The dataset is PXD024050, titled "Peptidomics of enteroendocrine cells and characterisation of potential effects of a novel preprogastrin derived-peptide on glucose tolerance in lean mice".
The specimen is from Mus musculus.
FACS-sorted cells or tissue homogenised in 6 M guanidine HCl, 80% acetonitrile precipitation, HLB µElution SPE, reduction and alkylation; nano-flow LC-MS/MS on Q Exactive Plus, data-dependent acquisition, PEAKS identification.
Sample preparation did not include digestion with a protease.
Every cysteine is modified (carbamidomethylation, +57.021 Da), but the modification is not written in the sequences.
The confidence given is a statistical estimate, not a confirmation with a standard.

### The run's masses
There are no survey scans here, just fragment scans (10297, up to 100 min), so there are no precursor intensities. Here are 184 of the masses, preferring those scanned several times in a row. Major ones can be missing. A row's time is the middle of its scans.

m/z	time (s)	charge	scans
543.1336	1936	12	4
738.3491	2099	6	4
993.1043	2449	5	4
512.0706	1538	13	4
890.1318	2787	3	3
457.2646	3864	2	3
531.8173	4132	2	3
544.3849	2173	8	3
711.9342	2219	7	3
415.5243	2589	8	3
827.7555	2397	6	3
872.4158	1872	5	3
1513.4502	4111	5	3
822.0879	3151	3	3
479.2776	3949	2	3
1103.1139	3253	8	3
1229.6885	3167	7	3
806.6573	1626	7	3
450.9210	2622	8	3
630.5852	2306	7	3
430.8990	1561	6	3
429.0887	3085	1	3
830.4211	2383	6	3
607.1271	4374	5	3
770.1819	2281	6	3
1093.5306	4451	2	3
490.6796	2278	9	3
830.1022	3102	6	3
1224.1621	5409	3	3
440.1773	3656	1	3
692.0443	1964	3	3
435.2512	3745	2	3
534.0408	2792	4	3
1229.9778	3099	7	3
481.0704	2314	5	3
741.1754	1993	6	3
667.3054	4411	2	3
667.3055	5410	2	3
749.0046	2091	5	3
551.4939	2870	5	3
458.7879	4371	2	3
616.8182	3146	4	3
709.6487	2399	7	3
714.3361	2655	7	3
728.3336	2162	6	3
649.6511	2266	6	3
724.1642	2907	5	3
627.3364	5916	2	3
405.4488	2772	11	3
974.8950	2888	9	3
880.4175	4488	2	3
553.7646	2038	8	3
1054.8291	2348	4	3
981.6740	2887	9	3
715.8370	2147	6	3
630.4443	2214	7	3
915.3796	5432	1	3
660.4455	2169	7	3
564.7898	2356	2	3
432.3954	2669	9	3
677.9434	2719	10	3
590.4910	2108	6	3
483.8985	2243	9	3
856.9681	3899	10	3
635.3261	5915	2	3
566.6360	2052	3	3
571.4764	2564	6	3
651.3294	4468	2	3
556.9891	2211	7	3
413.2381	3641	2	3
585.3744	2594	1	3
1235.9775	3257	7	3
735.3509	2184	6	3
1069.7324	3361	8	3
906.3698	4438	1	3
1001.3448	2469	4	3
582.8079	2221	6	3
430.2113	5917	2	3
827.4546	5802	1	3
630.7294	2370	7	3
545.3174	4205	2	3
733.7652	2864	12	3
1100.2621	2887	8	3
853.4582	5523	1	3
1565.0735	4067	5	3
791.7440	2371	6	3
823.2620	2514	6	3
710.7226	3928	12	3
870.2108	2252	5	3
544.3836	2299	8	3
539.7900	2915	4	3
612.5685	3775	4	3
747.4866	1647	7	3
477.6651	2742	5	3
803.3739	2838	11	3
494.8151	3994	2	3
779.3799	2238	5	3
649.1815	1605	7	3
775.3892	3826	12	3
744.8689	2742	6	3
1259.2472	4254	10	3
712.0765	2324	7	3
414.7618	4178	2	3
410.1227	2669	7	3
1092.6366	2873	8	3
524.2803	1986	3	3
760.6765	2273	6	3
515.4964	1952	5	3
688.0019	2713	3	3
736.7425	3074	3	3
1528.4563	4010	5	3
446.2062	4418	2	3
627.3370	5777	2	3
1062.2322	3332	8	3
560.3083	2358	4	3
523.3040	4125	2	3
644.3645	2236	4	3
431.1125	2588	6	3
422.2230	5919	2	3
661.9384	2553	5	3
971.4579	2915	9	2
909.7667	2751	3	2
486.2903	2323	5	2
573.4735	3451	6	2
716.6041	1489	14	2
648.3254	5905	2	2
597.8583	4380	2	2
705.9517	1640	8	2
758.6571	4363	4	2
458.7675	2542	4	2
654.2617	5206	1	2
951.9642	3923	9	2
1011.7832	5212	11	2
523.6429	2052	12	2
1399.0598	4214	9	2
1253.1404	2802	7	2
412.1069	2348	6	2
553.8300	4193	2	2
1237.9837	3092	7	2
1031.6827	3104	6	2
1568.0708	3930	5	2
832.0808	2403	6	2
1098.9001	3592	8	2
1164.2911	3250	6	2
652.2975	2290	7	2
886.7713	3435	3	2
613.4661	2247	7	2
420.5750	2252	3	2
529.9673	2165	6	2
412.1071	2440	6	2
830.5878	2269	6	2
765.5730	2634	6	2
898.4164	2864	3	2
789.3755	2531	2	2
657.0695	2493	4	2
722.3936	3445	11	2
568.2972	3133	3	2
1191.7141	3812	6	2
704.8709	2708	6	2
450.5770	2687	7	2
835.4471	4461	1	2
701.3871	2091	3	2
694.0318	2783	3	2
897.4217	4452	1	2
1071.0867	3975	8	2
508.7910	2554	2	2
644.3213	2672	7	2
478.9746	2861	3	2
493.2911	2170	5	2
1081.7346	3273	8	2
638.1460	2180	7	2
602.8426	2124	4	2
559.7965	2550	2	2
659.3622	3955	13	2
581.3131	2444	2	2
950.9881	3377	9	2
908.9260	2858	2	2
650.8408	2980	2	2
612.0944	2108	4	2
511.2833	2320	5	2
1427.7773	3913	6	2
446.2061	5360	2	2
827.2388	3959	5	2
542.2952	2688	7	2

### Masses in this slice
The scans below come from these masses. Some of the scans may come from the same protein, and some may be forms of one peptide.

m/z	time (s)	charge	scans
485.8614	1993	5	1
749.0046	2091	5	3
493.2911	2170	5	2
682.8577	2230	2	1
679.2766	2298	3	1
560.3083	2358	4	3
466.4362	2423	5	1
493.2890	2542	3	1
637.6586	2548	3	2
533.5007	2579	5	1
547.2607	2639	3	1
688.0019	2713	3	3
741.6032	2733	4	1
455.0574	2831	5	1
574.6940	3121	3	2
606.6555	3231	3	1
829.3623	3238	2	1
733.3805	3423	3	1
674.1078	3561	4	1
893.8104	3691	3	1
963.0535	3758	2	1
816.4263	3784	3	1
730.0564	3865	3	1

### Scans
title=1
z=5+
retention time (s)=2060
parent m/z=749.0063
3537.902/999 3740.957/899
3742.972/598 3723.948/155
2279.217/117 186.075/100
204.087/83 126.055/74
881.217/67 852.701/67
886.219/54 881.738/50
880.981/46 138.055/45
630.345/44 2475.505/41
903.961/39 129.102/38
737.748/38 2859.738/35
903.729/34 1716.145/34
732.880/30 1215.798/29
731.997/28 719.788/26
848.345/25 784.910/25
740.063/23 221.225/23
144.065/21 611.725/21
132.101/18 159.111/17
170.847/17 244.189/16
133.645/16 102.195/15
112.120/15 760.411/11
Labelled peaks: no ion series assigned
Possible identities: no confident match

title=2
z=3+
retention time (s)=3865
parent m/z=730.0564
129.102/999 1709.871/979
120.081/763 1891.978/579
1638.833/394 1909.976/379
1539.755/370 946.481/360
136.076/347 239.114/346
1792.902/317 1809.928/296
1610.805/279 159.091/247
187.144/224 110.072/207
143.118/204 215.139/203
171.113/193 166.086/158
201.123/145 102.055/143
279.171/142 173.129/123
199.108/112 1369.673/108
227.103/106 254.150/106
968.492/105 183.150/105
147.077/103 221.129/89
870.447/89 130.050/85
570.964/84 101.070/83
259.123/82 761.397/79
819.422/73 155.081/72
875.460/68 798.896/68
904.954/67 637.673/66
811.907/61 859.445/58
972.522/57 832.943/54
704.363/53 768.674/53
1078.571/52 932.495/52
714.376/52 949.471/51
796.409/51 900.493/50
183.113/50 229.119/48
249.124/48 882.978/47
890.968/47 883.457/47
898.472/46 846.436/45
Labelled peaks:
* 102.055 = imm E
* 110.072 = imm H
* 120.081 = imm F
* 143.118 = internal-AV-CO
* 166.086 = y1+
* 171.113 = internal-AV
* 173.129 = internal-LS-CO
* 183.113 = internal-LS-H2O
* 187.144 = internal-TI-CO
* 201.123 = internal-LS
* 215.139 = internal-TI
* 229.119 = internal-DL
* 239.114 = b2+
* 279.171 = y2+
* 846.436 = b16-H2O++
* 946.481 = b18-H2O++
* 1369.673 = b12+
* 1539.755 = b14+
* 1638.833 = b15+
* 1709.871 = b16+
* 1891.978 = b18-H2O+
* 1909.976 = b18+
Possible identities: {"THSEDDKDLSKIAVVAVTIF": 0.90}
Protein: Amphiregulin (Areg, P31955)

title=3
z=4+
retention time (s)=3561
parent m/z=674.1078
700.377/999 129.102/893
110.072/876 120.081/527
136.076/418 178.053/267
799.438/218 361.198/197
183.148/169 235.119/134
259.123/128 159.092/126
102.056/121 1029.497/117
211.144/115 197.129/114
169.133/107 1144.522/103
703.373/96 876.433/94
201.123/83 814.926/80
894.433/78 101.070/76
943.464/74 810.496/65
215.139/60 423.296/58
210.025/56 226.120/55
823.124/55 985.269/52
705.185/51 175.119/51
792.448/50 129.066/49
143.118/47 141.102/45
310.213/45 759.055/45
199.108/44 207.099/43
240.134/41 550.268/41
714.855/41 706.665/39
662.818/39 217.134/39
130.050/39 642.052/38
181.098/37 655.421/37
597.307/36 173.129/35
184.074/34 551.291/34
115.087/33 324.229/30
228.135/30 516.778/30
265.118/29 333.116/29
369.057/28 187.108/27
Labelled peaks:
* 102.056 = imm E
* 110.072 = imm H
* 159.092 = imm W
* 175.119 = y1+
* 228.135 = internal-LGG
* 235.119 = b2+
* 310.213 = internal-PVL
* 361.198 = y2+
* 423.296 = internal-PVLL
* 655.421 = b6-H2O+
* 700.377 = y5+
* 799.438 = y6+
* 810.496 = b7+
* 1029.497 = y8+
* 1144.522 = y9+
Possible identities: {"HPVLLLHPLGGWTKDDDVPLEWR": 0.90}
Protein: Bifunctional 3'-phosphoadenosine 5'-phosphosulfate synthase 2 (Papss2, O88428)

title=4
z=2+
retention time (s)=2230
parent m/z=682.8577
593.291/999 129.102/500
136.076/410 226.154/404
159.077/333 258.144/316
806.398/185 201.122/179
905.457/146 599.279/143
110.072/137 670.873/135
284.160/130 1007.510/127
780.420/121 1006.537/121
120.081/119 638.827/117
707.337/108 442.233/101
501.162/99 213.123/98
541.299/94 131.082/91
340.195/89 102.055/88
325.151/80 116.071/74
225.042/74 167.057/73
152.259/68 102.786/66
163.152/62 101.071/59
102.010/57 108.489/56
Labelled peaks:
* 102.055 = imm E
* 131.082 = a2+
* 136.076 = imm Y
* 159.077 = b2+
* 201.122 = internal-VT
* 226.154 = internal-PK
* 258.144 = b3+
* 340.195 = internal-NPK
* 442.233 = b5-H2O+
* 541.299 = b6-H2O+
* 593.291 = y5+
* 707.337 = y6+
* 806.398 = y7+
* 905.457 = y8+
* 1006.537 = y9+
Possible identities: {"SAVTTVVNPKYEG": 0.99}
Protein: Integrin beta-1 (Itgb1, P09055)

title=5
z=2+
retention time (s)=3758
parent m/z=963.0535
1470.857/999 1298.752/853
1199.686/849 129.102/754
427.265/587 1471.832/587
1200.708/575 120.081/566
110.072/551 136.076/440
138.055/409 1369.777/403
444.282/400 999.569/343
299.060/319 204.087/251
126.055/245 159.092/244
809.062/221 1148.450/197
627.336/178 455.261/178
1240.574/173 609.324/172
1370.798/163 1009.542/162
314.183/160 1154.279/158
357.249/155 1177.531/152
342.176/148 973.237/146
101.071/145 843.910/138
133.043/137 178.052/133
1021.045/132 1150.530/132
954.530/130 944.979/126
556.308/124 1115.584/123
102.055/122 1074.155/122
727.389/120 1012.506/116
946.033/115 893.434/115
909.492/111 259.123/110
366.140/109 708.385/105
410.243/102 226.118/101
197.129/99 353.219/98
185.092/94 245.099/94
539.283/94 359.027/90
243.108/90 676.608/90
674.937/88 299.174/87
Labelled peaks:
* 101.071 = a2+
* 129.102 = y1-H2O+
* 314.183 = a5+
* 342.176 = b5+
* 357.249 = y3+
* 427.265 = a6+
* 444.282 = y4+
* 455.261 = b6+
* 556.308 = b7+
* 609.324 = b8-H2O+
* 627.336 = b8+
* 954.530 = prec-NH3++
* 999.569 = y9+
* 1199.686 = y11+
* 1298.752 = y12+
* 1470.857 = y14+
Possible identities: {"AGVGGITAVTVNQSLLSPLK": 0.90}
Protein: Keratin, type II cytoskeletal 8 (Krt8, P11679) (or a close relative)

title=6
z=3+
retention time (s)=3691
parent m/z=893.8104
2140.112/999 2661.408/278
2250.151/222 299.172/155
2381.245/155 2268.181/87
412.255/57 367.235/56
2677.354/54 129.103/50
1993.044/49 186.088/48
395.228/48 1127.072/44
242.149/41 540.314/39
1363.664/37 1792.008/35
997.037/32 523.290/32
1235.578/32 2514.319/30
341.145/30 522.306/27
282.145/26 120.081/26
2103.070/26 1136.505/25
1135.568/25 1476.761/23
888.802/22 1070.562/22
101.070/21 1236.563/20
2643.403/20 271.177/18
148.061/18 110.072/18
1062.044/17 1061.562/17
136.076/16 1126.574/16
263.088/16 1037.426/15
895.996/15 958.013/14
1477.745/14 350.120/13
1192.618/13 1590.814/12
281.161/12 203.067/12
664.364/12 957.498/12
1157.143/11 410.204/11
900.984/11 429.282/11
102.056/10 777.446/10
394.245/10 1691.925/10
Labelled peaks:
* 101.070 = a1+
* 102.056 = imm E
* 148.061 = y1+
* 186.088 = b2+
* 203.067 = internal-SD
* 242.149 = internal-LQ
* 263.088 = y2+
* 271.177 = a3+
* 281.161 = b3-H2O+
* 282.145 = b3-NH3+
* 299.172 = b3+
* 341.145 = internal-PEN
* 350.120 = y3+
* 394.245 = b4-H2O+
* 395.228 = b4-NH3+
* 412.255 = b4+
* 522.306 = b5-H2O+
* 523.290 = b5-NH3+
* 540.314 = b5+
* 664.364 = internal-PENPLL
* 1061.562 = y19-H2O++
* 1062.044 = y19-NH3++
* 1070.562 = y19++
* 1136.505 = y10+
* 1157.143 = b21-NH3++
* 1235.578 = y11+
* 1363.664 = y12+
* 1476.761 = y13+
* 2140.112 = y19+
* 2250.151 = y20-H2O+
* 2268.181 = y20+
* 2381.245 = y21+
Possible identities: {"QGLLQPENPLLLKVVSRDETVSDE": 0.99}
Protein: Cytochrome P450 3A13 (Cyp3a13, Q64464)

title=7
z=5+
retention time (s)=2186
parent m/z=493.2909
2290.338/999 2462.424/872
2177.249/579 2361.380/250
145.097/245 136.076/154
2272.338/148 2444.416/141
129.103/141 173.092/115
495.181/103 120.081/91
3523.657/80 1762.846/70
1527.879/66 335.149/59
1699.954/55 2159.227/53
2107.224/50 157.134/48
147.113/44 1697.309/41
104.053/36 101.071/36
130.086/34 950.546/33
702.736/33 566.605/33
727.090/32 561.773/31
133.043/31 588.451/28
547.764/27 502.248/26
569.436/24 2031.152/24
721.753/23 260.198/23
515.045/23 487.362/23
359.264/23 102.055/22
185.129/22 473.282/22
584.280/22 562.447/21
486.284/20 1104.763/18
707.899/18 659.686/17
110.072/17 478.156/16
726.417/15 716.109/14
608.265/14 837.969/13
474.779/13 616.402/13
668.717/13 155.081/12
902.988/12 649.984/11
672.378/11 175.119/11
Labelled peaks:
* 102.055 = imm E
* 120.081 = imm F
* 129.103 = y1-H2O+
* 130.086 = y1-NH3+
* 136.076 = imm Y
* 145.097 = a2+
* 147.113 = y1+
* 155.081 = b2-H2O+
* 157.134 = internal-AL-CO
* 173.092 = b2+
* 185.129 = internal-AL
* 260.198 = y2+
* 359.264 = y3+
* 487.362 = y4+
* 616.402 = y5+
* 702.736 = y17+++
* 726.417 = y18+++
* 1699.954 = b15+
* 2159.227 = y18-H2O+
* 2177.249 = y18+
* 2272.338 = y19-H2O+
* 2290.338 = y19+
* 2361.380 = y20+
* 2462.424 = prec+
Possible identities: {"TALAKDRTKNRYLPAFEKVLK": 0.98}
Protein: Glutathione S-transferase A1 (Gsta1, P13745) (or a close relative)

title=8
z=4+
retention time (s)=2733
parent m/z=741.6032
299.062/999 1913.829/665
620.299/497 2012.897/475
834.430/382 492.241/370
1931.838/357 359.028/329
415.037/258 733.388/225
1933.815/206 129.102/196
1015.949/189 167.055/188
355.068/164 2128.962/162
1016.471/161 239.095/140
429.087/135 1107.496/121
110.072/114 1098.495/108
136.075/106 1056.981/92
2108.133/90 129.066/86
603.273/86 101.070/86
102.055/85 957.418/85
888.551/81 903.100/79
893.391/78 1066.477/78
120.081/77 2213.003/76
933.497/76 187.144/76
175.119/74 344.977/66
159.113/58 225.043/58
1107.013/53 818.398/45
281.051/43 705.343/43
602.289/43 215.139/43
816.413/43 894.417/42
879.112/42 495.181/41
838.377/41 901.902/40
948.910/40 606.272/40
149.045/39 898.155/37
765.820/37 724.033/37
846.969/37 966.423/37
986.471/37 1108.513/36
Labelled peaks:
* 101.070 = imm Q
* 102.055 = a1+
* 110.072 = imm H
* 136.075 = imm Y
* 175.119 = y1+
* 187.144 = internal-TL-CO
* 215.139 = internal-TL
* 492.241 = y4+
* 602.289 = y5-H2O+
* 603.273 = y5-NH3+
* 620.299 = y5+
* 733.388 = y6+
* 816.413 = y7-H2O+
* 834.430 = y7+
* 893.391 = b14-NH3++
* 901.902 = b14++
* 933.497 = y8+
* 957.418 = b15-H2O++
* 966.423 = b15++
* 1015.949 = b16++
* 1056.981 = b17-NH3++
* 1107.013 = b18-H2O++
* 1107.496 = b18-NH3++
* 1913.829 = b15-H2O+
* 1931.838 = b15+
* 2012.897 = b16-H2O+
* 2213.003 = b18-H2O+
Possible identities: {"EQSLQCRYPTEHCIEVVTLQSTER": 0.90}
Protein: Urokinase plasminogen activator surface receptor (Plaur, P35456)

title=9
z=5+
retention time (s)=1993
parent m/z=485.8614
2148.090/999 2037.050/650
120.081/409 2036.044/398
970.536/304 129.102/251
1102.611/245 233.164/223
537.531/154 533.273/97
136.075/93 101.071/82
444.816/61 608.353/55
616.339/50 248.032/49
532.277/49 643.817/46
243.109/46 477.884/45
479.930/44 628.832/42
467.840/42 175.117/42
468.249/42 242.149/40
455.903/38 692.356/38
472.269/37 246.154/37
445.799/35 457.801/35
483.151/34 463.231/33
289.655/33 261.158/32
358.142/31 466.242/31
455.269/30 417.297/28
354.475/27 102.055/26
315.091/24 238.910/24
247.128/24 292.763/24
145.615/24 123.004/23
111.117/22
Labelled peaks:
* 101.071 = imm Q
* 102.055 = imm E
* 120.081 = imm F
* 175.117 = y1+
* 233.164 = a2+
* 242.149 = internal-LQ
* 246.154 = y2+
* 261.158 = b2+
* 472.269 = y8++
* 616.339 = y5+
* 643.817 = y11++
* 692.356 = y12++
* 2037.050 = y18+
* 2148.090 = y19-NH3+
Possible identities: {"FLQPGSQRKPPMDAKQIQEAR": 0.90}
Protein: Glutathione S-transferase A1 (Gsta1, P13745)

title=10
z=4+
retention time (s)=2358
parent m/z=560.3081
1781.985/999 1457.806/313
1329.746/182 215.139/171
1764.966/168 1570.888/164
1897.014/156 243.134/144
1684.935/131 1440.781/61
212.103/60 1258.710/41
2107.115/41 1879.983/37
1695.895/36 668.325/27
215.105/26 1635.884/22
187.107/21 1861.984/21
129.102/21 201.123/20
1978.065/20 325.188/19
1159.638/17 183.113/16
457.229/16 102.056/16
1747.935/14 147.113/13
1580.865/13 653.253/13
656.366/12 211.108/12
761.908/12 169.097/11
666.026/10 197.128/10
Labelled peaks:
* 102.056 = imm E
* 129.102 = y1-H2O+
* 147.113 = y1+
* 212.103 = internal-PN
* 215.139 = a2+
* 243.134 = b2+
* 325.188 = internal-PNI
* 457.229 = b4+
* 656.366 = y11-H2O++
* 666.026 = y17+++
* 668.325 = b6+
* 1159.638 = y9+
* 1258.710 = y10+
* 1329.746 = y11+
* 1440.781 = y12-NH3+
* 1457.806 = y12+
* 1570.888 = y13+
* 1684.935 = y14+
* 1764.966 = y15-NH3+
* 1781.985 = y15+
* 1879.983 = y16-NH3+
* 1897.014 = y16+
* 1978.065 = y17-H2O+
* 2107.115 = y18-H2O+
Possible identities: {"LEVDPNIQAVRTQEKEQIK": 0.99}
Protein: Keratin, type II cytoskeletal 8 (Krt8, P11679) (or a close relative)

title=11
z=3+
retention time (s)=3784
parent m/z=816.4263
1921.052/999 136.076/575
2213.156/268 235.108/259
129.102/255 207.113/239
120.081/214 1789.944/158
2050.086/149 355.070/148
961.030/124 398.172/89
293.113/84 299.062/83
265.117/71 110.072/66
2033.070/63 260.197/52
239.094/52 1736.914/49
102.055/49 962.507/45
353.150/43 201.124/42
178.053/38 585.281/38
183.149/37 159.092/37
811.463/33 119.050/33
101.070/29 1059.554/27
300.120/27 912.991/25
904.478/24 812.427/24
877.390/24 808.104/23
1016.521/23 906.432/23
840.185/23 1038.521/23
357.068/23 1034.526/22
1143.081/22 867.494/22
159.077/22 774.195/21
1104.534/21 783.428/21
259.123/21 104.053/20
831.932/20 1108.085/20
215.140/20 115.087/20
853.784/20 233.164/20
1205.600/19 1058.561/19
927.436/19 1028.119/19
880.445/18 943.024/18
Labelled peaks:
* 102.055 = imm E
* 104.053 = imm M
* 136.076 = imm Y
* 207.113 = a2+
* 235.108 = b2+
* 260.197 = y2+
* 265.117 = internal-YE-CO
* 293.113 = internal-YE
* 300.120 = internal-PSD
* 398.172 = b3+
* 811.463 = y14++
* 961.030 = y17++
* 1921.052 = y17+
* 2033.070 = y18-NH3+
* 2050.086 = y18+
* 2213.156 = y19+
Possible identities: {"YAYEPSDTALLYDNMKKALKL": 0.90}
Protein: Anterior gradient protein 2 homolog (Agr2, O88312)

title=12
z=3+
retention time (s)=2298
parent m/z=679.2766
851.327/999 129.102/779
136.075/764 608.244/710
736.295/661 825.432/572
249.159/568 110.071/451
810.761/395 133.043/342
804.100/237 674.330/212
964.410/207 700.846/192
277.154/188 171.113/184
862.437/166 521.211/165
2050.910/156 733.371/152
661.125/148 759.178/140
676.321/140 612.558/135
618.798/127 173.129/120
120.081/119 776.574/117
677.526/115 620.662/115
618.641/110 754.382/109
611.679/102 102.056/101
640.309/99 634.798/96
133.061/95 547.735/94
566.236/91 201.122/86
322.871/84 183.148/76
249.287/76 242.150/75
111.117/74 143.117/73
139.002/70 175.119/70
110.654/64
Labelled peaks:
* 102.056 = imm E
* 133.043 = imm C(cam)
* 136.075 = imm Y
* 249.159 = a2+
* 277.154 = b2+
* 521.211 = y4+
* 608.244 = y5+
* 736.295 = y6+
* 851.327 = y7+
* 964.410 = y8+
Possible identities: {"YLECASCTSLDQSCERG": 0.90}
Protein: Urokinase plasminogen activator surface receptor (Plaur, P35456)

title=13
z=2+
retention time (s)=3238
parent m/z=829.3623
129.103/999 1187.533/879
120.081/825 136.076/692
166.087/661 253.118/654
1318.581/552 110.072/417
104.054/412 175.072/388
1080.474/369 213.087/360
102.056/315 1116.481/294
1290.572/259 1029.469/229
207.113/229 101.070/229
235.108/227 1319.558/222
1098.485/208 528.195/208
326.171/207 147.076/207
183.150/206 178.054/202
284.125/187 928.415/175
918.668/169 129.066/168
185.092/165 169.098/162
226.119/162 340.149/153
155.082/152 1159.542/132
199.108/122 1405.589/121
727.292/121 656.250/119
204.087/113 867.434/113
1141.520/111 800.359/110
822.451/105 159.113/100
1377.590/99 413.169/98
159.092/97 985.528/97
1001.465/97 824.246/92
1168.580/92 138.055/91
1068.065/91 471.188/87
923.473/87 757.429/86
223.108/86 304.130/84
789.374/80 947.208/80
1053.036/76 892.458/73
Labelled peaks:
* 101.070 = imm Q
* 104.054 = imm M
* 120.081 = imm F
* 136.076 = imm Y
* 147.076 = internal-SS-CO
* 166.087 = y1+
* 175.072 = internal-SS
* 213.087 = b2-H2O+
* 235.108 = y2-H2O+
* 253.118 = y2+
* 340.149 = y3+
* 471.188 = y4+
* 800.359 = b6+
* 928.415 = b7+
* 1001.465 = a8+
* 1029.469 = b8+
* 1098.485 = b9-H2O+
* 1116.481 = b9+
* 1159.542 = y10-H2O+
* 1187.533 = b10+
* 1290.572 = a11+
* 1318.581 = b11+
* 1405.589 = b12+
Possible identities: {"[Acetyl]-TSYSYRQTSAMSSF": 0.99}
Protein: Keratin, type I cytoskeletal 19 (Krt19, P19001) (or a close relative)

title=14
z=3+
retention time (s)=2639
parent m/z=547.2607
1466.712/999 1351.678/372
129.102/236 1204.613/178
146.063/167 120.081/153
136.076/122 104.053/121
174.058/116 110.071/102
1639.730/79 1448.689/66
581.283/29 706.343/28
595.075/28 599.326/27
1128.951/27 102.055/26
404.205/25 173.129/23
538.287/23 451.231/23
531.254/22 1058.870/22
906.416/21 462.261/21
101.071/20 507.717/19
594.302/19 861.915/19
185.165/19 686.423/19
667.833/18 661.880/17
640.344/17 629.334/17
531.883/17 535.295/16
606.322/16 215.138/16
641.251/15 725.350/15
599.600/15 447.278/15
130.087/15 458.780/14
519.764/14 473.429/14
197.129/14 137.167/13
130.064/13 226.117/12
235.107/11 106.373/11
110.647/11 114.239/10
Labelled peaks:
* 101.071 = imm Q
* 104.053 = imm M
* 110.071 = imm H
* 120.081 = imm F
* 146.063 = a1+
* 174.058 = b1+
* 235.107 = internal-FS
* 451.231 = y11+++
* 462.261 = y4+
* 594.302 = y10-NH3++
* 599.326 = y5+
* 667.833 = y11-NH3++
* 725.350 = y12-NH3++
* 1204.613 = y10+
* 1351.678 = y11+
* 1448.689 = y12-H2O+
* 1466.712 = y12+
Possible identities: {"[Acetyl]-MDFSRQSFHRSLS": 0.85}
Protein: Keratin, type I cytoskeletal 20 (Krt20, Q9D312) (or a close relative)

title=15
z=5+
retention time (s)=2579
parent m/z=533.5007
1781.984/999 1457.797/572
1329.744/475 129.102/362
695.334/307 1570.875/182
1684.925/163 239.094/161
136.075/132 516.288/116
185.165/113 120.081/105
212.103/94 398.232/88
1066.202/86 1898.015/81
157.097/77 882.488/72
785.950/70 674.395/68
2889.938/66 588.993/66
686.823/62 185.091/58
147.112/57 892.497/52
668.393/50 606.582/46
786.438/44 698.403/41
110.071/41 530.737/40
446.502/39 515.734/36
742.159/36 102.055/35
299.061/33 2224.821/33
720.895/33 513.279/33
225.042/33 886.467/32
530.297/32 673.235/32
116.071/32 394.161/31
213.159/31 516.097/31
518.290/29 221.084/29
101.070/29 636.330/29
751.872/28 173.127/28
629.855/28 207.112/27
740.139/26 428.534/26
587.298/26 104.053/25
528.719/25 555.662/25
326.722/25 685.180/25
Against scan 10, this peptide measures about 425.26 Da heavier. The peaks in common include that scan's y1+, y11+, y12+, y13+, y14+ and y15+. Moved by the same mass: that scan's b2+ to 668.393 (b6+ here), b4+ to 882.488 (b8+ here).
Labelled peaks:
* 101.070 = imm Q
* 102.055 = imm E
* 129.102 = y1-H2O+
* 147.112 = y1+
* 157.097 = a2+
* 185.091 = b2+
* 212.103 = internal-PN
* 629.855 = y10++
* 668.393 = b6+
* 720.895 = y12-NH3++
* 785.950 = y13++
* 882.488 = b8+
* 1329.744 = y11+
* 1457.797 = y12+
* 1570.875 = y13+
* 1684.925 = y14+
* 1781.984 = y15+
Possible identities: {"SPLKLEVDPNIQAVRTQEKEQIK": 0.90}
Protein: Keratin, type II cytoskeletal 8 (Krt8, P11679) (or a close relative)

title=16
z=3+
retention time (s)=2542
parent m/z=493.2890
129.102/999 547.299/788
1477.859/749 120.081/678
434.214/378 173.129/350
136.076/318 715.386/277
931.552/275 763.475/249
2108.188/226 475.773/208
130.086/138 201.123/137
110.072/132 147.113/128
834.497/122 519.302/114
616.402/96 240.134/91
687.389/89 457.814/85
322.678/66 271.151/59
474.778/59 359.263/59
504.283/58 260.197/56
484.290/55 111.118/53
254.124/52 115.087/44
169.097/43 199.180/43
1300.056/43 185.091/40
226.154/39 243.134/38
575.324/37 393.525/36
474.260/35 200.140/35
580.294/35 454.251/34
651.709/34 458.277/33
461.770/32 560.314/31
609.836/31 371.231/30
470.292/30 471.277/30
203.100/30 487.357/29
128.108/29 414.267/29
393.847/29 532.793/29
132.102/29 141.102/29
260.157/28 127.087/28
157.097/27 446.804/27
Against scan 7, the neutral mass is about 984.57 Da lighter. The peaks in common include that scan's y1+, y2+, y3+, y4+ and y5+. Shifted by that mass: that scan's b15+ to 715.386 (b6+ here).
Labelled peaks:
* 120.081 = imm F
* 129.102 = y1-H2O+
* 130.086 = y1-NH3+
* 136.076 = imm Y
* 141.102 = internal-PA-CO
* 147.113 = y1+
* 169.097 = internal-PA
* 254.124 = b2-NH3+
* 260.197 = y2+
* 271.151 = b2+
* 322.678 = b5++
* 359.263 = y3+
* 434.214 = b3+
* 487.357 = y4+
* 504.283 = internal-FEKV
* 519.302 = a4+
* 547.299 = b4+
* 609.836 = b10++
* 616.402 = y5+
* 687.389 = a6+
* 715.386 = b6+
* 763.475 = y6+
* 834.497 = y7+
* 931.552 = y8+
* 1477.859 = prec+
Possible identities: {"NRYLPAFEKVLK": 0.99}
Protein: Glutathione S-transferase A1 (Gsta1, P13745) (or a close relative)

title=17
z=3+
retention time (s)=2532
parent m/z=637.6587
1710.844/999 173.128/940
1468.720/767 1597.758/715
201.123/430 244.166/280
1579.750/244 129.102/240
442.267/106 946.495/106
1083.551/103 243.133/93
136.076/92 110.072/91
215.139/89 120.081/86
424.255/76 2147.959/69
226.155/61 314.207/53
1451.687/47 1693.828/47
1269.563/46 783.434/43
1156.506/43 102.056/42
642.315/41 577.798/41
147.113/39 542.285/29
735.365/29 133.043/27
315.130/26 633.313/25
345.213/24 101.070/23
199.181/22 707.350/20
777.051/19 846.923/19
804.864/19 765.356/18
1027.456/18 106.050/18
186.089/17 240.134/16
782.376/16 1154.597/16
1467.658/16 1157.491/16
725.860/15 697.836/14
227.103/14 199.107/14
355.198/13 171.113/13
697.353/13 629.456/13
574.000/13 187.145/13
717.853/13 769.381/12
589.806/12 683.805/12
Labelled peaks:
* 101.070 = imm Q
* 102.056 = imm E
* 110.072 = imm H
* 129.102 = y1-H2O+
* 136.076 = imm Y
* 147.113 = y1+
* 171.113 = internal-PT-CO
* 173.128 = a2+
* 186.089 = internal-GQ
* 199.107 = internal-PT
* 201.123 = b2+
* 215.139 = internal-LE-CO
* 226.155 = y2-H2O+
* 243.133 = internal-LE
* 244.166 = y2+
* 314.207 = b3+
* 315.130 = internal-EGQ
* 345.213 = y3+
* 424.255 = y4-H2O+
* 442.267 = y4+
* 542.285 = y9++
* 577.798 = y10++
* 633.313 = y11-H2O++
* 642.315 = y11++
* 697.353 = y12-H2O++
* 697.836 = y12-NH3++
* 725.860 = y13-H2O++
* 783.434 = y7+
* 846.923 = y15-H2O++
* 946.495 = y8+
* 1083.551 = y9+
* 1154.597 = y10+
* 1451.687 = b13-H2O+
* 1468.720 = y13+
* 1579.750 = y14-H2O+
* 1597.758 = y14+
* 1693.828 = y15-NH3+
* 1710.844 = y15+
Possible identities: {"SLLEGQEAHYNNLPTPK": 0.99}
Protein: Keratin, type I cytoskeletal 19 (Krt19, P19001) (or a close relative)

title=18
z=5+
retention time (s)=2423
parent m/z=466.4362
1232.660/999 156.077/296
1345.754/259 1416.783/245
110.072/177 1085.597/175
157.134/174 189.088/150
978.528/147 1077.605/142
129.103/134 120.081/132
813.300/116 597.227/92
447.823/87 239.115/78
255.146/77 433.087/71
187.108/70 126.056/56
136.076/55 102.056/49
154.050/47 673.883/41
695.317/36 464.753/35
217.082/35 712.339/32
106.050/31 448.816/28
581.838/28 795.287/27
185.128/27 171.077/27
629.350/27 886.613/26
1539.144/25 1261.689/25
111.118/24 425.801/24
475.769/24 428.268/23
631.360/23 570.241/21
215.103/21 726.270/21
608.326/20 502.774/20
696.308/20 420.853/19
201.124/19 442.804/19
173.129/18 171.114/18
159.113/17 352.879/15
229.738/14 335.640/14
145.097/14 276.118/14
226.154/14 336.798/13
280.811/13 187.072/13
Labelled peaks:
* 102.056 = imm E
* 110.072 = imm H
* 120.081 = imm F
* 156.077 = y1+
* 157.134 = internal-AI-CO
* 171.114 = internal-VA
* 185.128 = internal-AI
* 187.072 = internal-GE
* 187.108 = internal-DV-CO
* 189.088 = a2+
* 215.103 = internal-DV
* 217.082 = b2+
* 239.115 = internal-TH
* 255.146 = y2+
* 276.118 = b6-H2O++
* 608.326 = y11-NH3++
* 795.287 = b8-H2O+
* 813.300 = b8+
* 1085.597 = y10+
* 1232.660 = y11+
* 1345.754 = y12+
* 1416.783 = y13+
Possible identities: {"SETHGGEDVAIFARGPQAHLVH": 0.90}
Protein: Alkaline phosphatase (Alpi, F8VPQ6)

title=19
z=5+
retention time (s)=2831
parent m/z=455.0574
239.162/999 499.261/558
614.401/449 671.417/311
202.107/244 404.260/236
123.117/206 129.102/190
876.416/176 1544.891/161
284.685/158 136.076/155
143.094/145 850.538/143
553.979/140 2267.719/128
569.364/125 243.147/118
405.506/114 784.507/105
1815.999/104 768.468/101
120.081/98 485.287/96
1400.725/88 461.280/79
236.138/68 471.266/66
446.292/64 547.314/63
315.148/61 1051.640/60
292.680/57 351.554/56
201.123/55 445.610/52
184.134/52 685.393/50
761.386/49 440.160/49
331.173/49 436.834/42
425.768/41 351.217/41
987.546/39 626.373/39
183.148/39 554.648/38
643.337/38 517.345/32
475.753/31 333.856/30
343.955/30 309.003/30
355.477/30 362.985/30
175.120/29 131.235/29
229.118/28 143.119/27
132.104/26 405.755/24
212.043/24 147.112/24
Labelled peaks:
* 136.076 = imm Y
* 175.120 = y1+
* 331.173 = b3+
* 404.260 = y3+
* 461.280 = y12+++
* 471.266 = a5+
* 499.261 = b5+
* 517.345 = y4+
* 553.979 = y14+++
* 614.401 = y5+
* 671.417 = y6+
* 784.507 = y7+
* 1544.891 = y13+
Possible identities: {"SSRPAIDYNRVLDLGPITKR": 0.99}
Protein: Pancreatic secretory granule membrane major glycoprotein GP2 (Gp2, Q9D733)

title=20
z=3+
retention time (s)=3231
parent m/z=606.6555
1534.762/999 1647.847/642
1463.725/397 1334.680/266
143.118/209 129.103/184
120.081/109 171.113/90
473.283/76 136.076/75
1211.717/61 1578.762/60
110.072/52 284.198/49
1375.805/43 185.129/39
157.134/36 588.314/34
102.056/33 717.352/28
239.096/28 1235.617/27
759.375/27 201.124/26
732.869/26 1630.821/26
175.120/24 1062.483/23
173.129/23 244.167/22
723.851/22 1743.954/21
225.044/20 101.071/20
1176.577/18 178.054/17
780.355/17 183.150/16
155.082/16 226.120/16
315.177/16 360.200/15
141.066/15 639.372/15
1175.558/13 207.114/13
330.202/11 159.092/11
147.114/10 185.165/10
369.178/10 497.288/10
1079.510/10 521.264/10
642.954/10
Labelled peaks:
* 101.071 = imm Q
* 102.056 = imm E
* 136.076 = imm Y
* 143.118 = a2+
* 157.134 = internal-IA-CO
* 171.113 = b2+
* 175.120 = y1+
* 185.129 = internal-IA
* 284.198 = b3+
* 360.200 = y3+
* 473.283 = y4+
* 588.314 = y5+
* 717.352 = y6+
* 723.851 = y12-NH3++
* 759.375 = y13-NH3++
* 1062.483 = y9-NH3+
* 1079.510 = y9+
* 1235.617 = y10+
* 1334.680 = y11+
* 1463.725 = y12+
* 1534.762 = y13+
* 1630.821 = y14-NH3+
* 1647.847 = y14+
Possible identities: {"GIIAEVRAQYEDIANR": 0.99}
Protein: Keratin, type II cytoskeletal 8 (Krt8, P11679) (or a close relative)

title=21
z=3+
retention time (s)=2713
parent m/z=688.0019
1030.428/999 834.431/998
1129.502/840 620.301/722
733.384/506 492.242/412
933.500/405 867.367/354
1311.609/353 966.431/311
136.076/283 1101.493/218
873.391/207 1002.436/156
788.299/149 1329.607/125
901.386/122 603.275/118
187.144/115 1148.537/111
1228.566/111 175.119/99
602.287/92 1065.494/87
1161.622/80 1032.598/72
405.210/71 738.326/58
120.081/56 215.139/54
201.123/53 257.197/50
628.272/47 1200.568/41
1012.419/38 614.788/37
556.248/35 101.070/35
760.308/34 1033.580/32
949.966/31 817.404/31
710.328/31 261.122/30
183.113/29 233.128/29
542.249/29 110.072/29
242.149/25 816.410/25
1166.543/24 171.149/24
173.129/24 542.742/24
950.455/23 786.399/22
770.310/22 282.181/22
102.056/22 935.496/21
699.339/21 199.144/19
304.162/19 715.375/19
Relative to scan 8, the neutral mass is about 901.40 Da lighter. Recurring here: scan 8's y1+, y4+, y5+, y6+, y7+ and y8+. Moved by the same mass: scan 8's b15+ to 1030.428 (b8+ here).
Labelled peaks:
* 101.070 = imm Q
* 102.056 = imm E
* 110.072 = imm H
* 136.076 = imm Y
* 171.149 = internal-VV-CO
* 173.129 = internal-VT-CO
* 175.119 = y1+
* 183.113 = internal-VT-H2O
* 187.144 = internal-TL-CO
* 199.144 = internal-VV
* 201.123 = internal-VT
* 215.139 = internal-TL
* 233.128 = a2+
* 242.149 = internal-LQ
* 261.122 = b2+
* 304.162 = y2+
* 405.210 = y3+
* 492.242 = y4+
* 556.248 = b9-H2O++
* 602.287 = y5-H2O+
* 603.275 = y5-NH3+
* 614.788 = b10++
* 620.301 = y5+
* 628.272 = b5+
* 715.375 = y6-H2O+
* 733.384 = y6+
* 738.326 = internal-PTEHCI
* 760.308 = a6+
* 786.399 = y13++
* 788.299 = b6+
* 817.404 = y7-NH3+
* 834.431 = y7+
* 873.391 = a7+
* 901.386 = b7+
* 933.500 = y8+
* 949.966 = y16++
* 1002.436 = a8+
* 1012.419 = b8-H2O+
* 1030.428 = b8+
* 1129.502 = b9+
* 1161.622 = y10+
* 1200.568 = a10+
* 1228.566 = b10+
* 1311.609 = b11-H2O+
* 1329.607 = b11+
Possible identities: {"YPTEHCIEVVTLQSTER": 0.99}
Protein: Urokinase plasminogen activator surface receptor (Plaur, P35456)

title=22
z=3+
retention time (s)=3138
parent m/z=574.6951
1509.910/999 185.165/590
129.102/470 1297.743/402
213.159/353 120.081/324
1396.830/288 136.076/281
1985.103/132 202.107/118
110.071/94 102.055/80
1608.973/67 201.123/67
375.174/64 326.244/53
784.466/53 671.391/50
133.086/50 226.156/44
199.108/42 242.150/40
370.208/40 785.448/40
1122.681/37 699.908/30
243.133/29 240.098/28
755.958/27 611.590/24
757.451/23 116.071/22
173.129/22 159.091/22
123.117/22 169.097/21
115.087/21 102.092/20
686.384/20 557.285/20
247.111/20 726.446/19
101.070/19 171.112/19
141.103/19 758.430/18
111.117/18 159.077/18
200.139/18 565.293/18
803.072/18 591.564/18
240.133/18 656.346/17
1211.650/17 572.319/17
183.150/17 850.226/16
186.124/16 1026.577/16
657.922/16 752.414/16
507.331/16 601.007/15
Labelled peaks:
* 101.070 = imm Q
* 185.165 = a2+
* 213.159 = b2+
* 226.156 = internal-PK
* 242.150 = y2-H2O+
* 243.133 = y2-NH3+
* 326.244 = b3+
* 370.208 = y3-H2O+
* 726.446 = y6+
* 1297.743 = y12+
* 1396.830 = y13+
* 1509.910 = y14+
* 1608.973 = y15+
Possible identities: {"IVLVGGSTRIPKIQQL": 0.90}
Protein: Endoplasmic reticulum chaperone BiP (Hspa5, P20029)

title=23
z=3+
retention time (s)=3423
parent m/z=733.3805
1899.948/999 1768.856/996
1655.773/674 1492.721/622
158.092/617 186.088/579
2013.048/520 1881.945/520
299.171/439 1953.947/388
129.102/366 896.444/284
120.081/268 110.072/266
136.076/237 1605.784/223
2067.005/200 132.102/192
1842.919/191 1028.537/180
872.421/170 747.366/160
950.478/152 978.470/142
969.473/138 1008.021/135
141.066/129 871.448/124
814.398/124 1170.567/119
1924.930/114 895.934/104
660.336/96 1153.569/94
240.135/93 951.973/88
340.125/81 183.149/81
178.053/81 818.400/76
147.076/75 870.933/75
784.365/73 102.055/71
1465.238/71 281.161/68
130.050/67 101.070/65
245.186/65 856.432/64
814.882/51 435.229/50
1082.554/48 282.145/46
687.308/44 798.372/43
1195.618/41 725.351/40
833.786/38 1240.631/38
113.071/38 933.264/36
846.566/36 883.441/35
Labelled peaks:
* 110.072 = imm H
* 132.102 = y1+
* 136.076 = imm Y
* 158.092 = a2+
* 186.088 = b2+
* 245.186 = y2+
* 281.161 = b3-H2O+
* 282.145 = b3-NH3+
* 299.171 = b3+
* 340.125 = internal-SHD
* 660.336 = y5+
* 747.366 = y6+
* 818.400 = y7+
* 895.934 = b18++
* 950.478 = y18++
* 1028.537 = y9+
* 1153.569 = b12-NH3+
* 1170.567 = b12+
* 1768.856 = y16-NH3+
* 1842.919 = y17+
* 1881.945 = y18-H2O+
* 1899.948 = y18+
* 1953.947 = b19+
* 2013.048 = y19+
* 2067.005 = b20+
Possible identities: {"NALGGADRLTSNPLASHDYIL": 0.99}
Protein: Endoplasmic reticulum-Golgi intermediate compartment protein 1 (Ergic1, Q9DC16)

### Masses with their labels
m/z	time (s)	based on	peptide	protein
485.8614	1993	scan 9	FLQPGSQRKPPMDAKQIQEAR	Gsta1
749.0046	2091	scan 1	unknown	-
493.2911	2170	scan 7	TALAKDRTKNRYLPAFEKVLK	Gsta1 (or a close relative)
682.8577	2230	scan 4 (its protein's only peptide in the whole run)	SAVTTVVNPKYEG	Itgb1 (rests on one peptide)
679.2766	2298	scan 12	YLECASCTSLDQSCERG	Plaur
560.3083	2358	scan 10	LEVDPNIQAVRTQEKEQIK	Krt8 (or a close relative)
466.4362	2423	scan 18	SETHGGEDVAIFARGPQAHLVH	Alpi
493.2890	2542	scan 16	NRYLPAFEKVLK	Gsta1 (or a close relative)
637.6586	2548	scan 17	SLLEGQEAHYNNLPTPK	Krt19 (or a close relative)
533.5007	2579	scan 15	SPLKLEVDPNIQAVRTQEKEQIK	Krt8 (or a close relative)
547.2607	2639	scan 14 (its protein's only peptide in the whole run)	[Acetyl]-MDFSRQSFHRSLS	Krt20 (or a close relative) (rests on one peptide)
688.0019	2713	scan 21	YPTEHCIEVVTLQSTER	Plaur
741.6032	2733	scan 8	EQSLQCRYPTEHCIEVVTLQSTER	Plaur
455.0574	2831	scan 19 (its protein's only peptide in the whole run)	SSRPAIDYNRVLDLGPITKR	Gp2 (rests on one peptide)
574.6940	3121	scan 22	IVLVGGSTRIPKIQQL	Hspa5
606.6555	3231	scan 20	GIIAEVRAQYEDIANR	Krt8 (or a close relative)
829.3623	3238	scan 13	[Acetyl]-TSYSYRQTSAMSSF	Krt19 (or a close relative)
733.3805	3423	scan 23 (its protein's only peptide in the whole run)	NALGGADRLTSNPLASHDYIL	Ergic1 (rests on one peptide)
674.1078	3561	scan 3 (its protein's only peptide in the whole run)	HPVLLLHPLGGWTKDDDVPLEWR	Papss2 (rests on one peptide)
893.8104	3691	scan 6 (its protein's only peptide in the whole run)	QGLLQPENPLLLKVVSRDETVSDE	Cyp3a13 (rests on one peptide)
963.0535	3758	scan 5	AGVGGITAVTVNQSLLSPLK	Krt8 (or a close relative)
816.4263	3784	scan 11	YAYEPSDTALLYDNMKKALKL	Agr2
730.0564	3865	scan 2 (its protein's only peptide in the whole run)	THSEDDKDLSKIAVVAVTIF	Areg (rests on one peptide)

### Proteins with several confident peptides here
- Scans 5, 10, 15 and 20: 4 peptides of Keratin, type II cytoskeletal 8 (Krt8, P11679). These scans cover residues 64-102 and 264-279 of its 490 residues.
- Scans 7, 9 and 16: 3 peptides of Glutathione S-transferase A1 (Gsta1, P13745). These scans cover residues 121-141 and 197-217 of its 223 residues. 2 of the peptides could also come from a close relative.
- Scans 8, 12 and 21: 3 peptides of Urokinase plasminogen activator surface receptor (Plaur, P35456). These scans cover residues 116-132 and 134-157 of its 327 residues.
- Scans 13 and 17: 2 peptides of Keratin, type I cytoskeletal 19 (Krt19, P19001). These scans cover residues 2-15 and 385-401 of its 403 residues.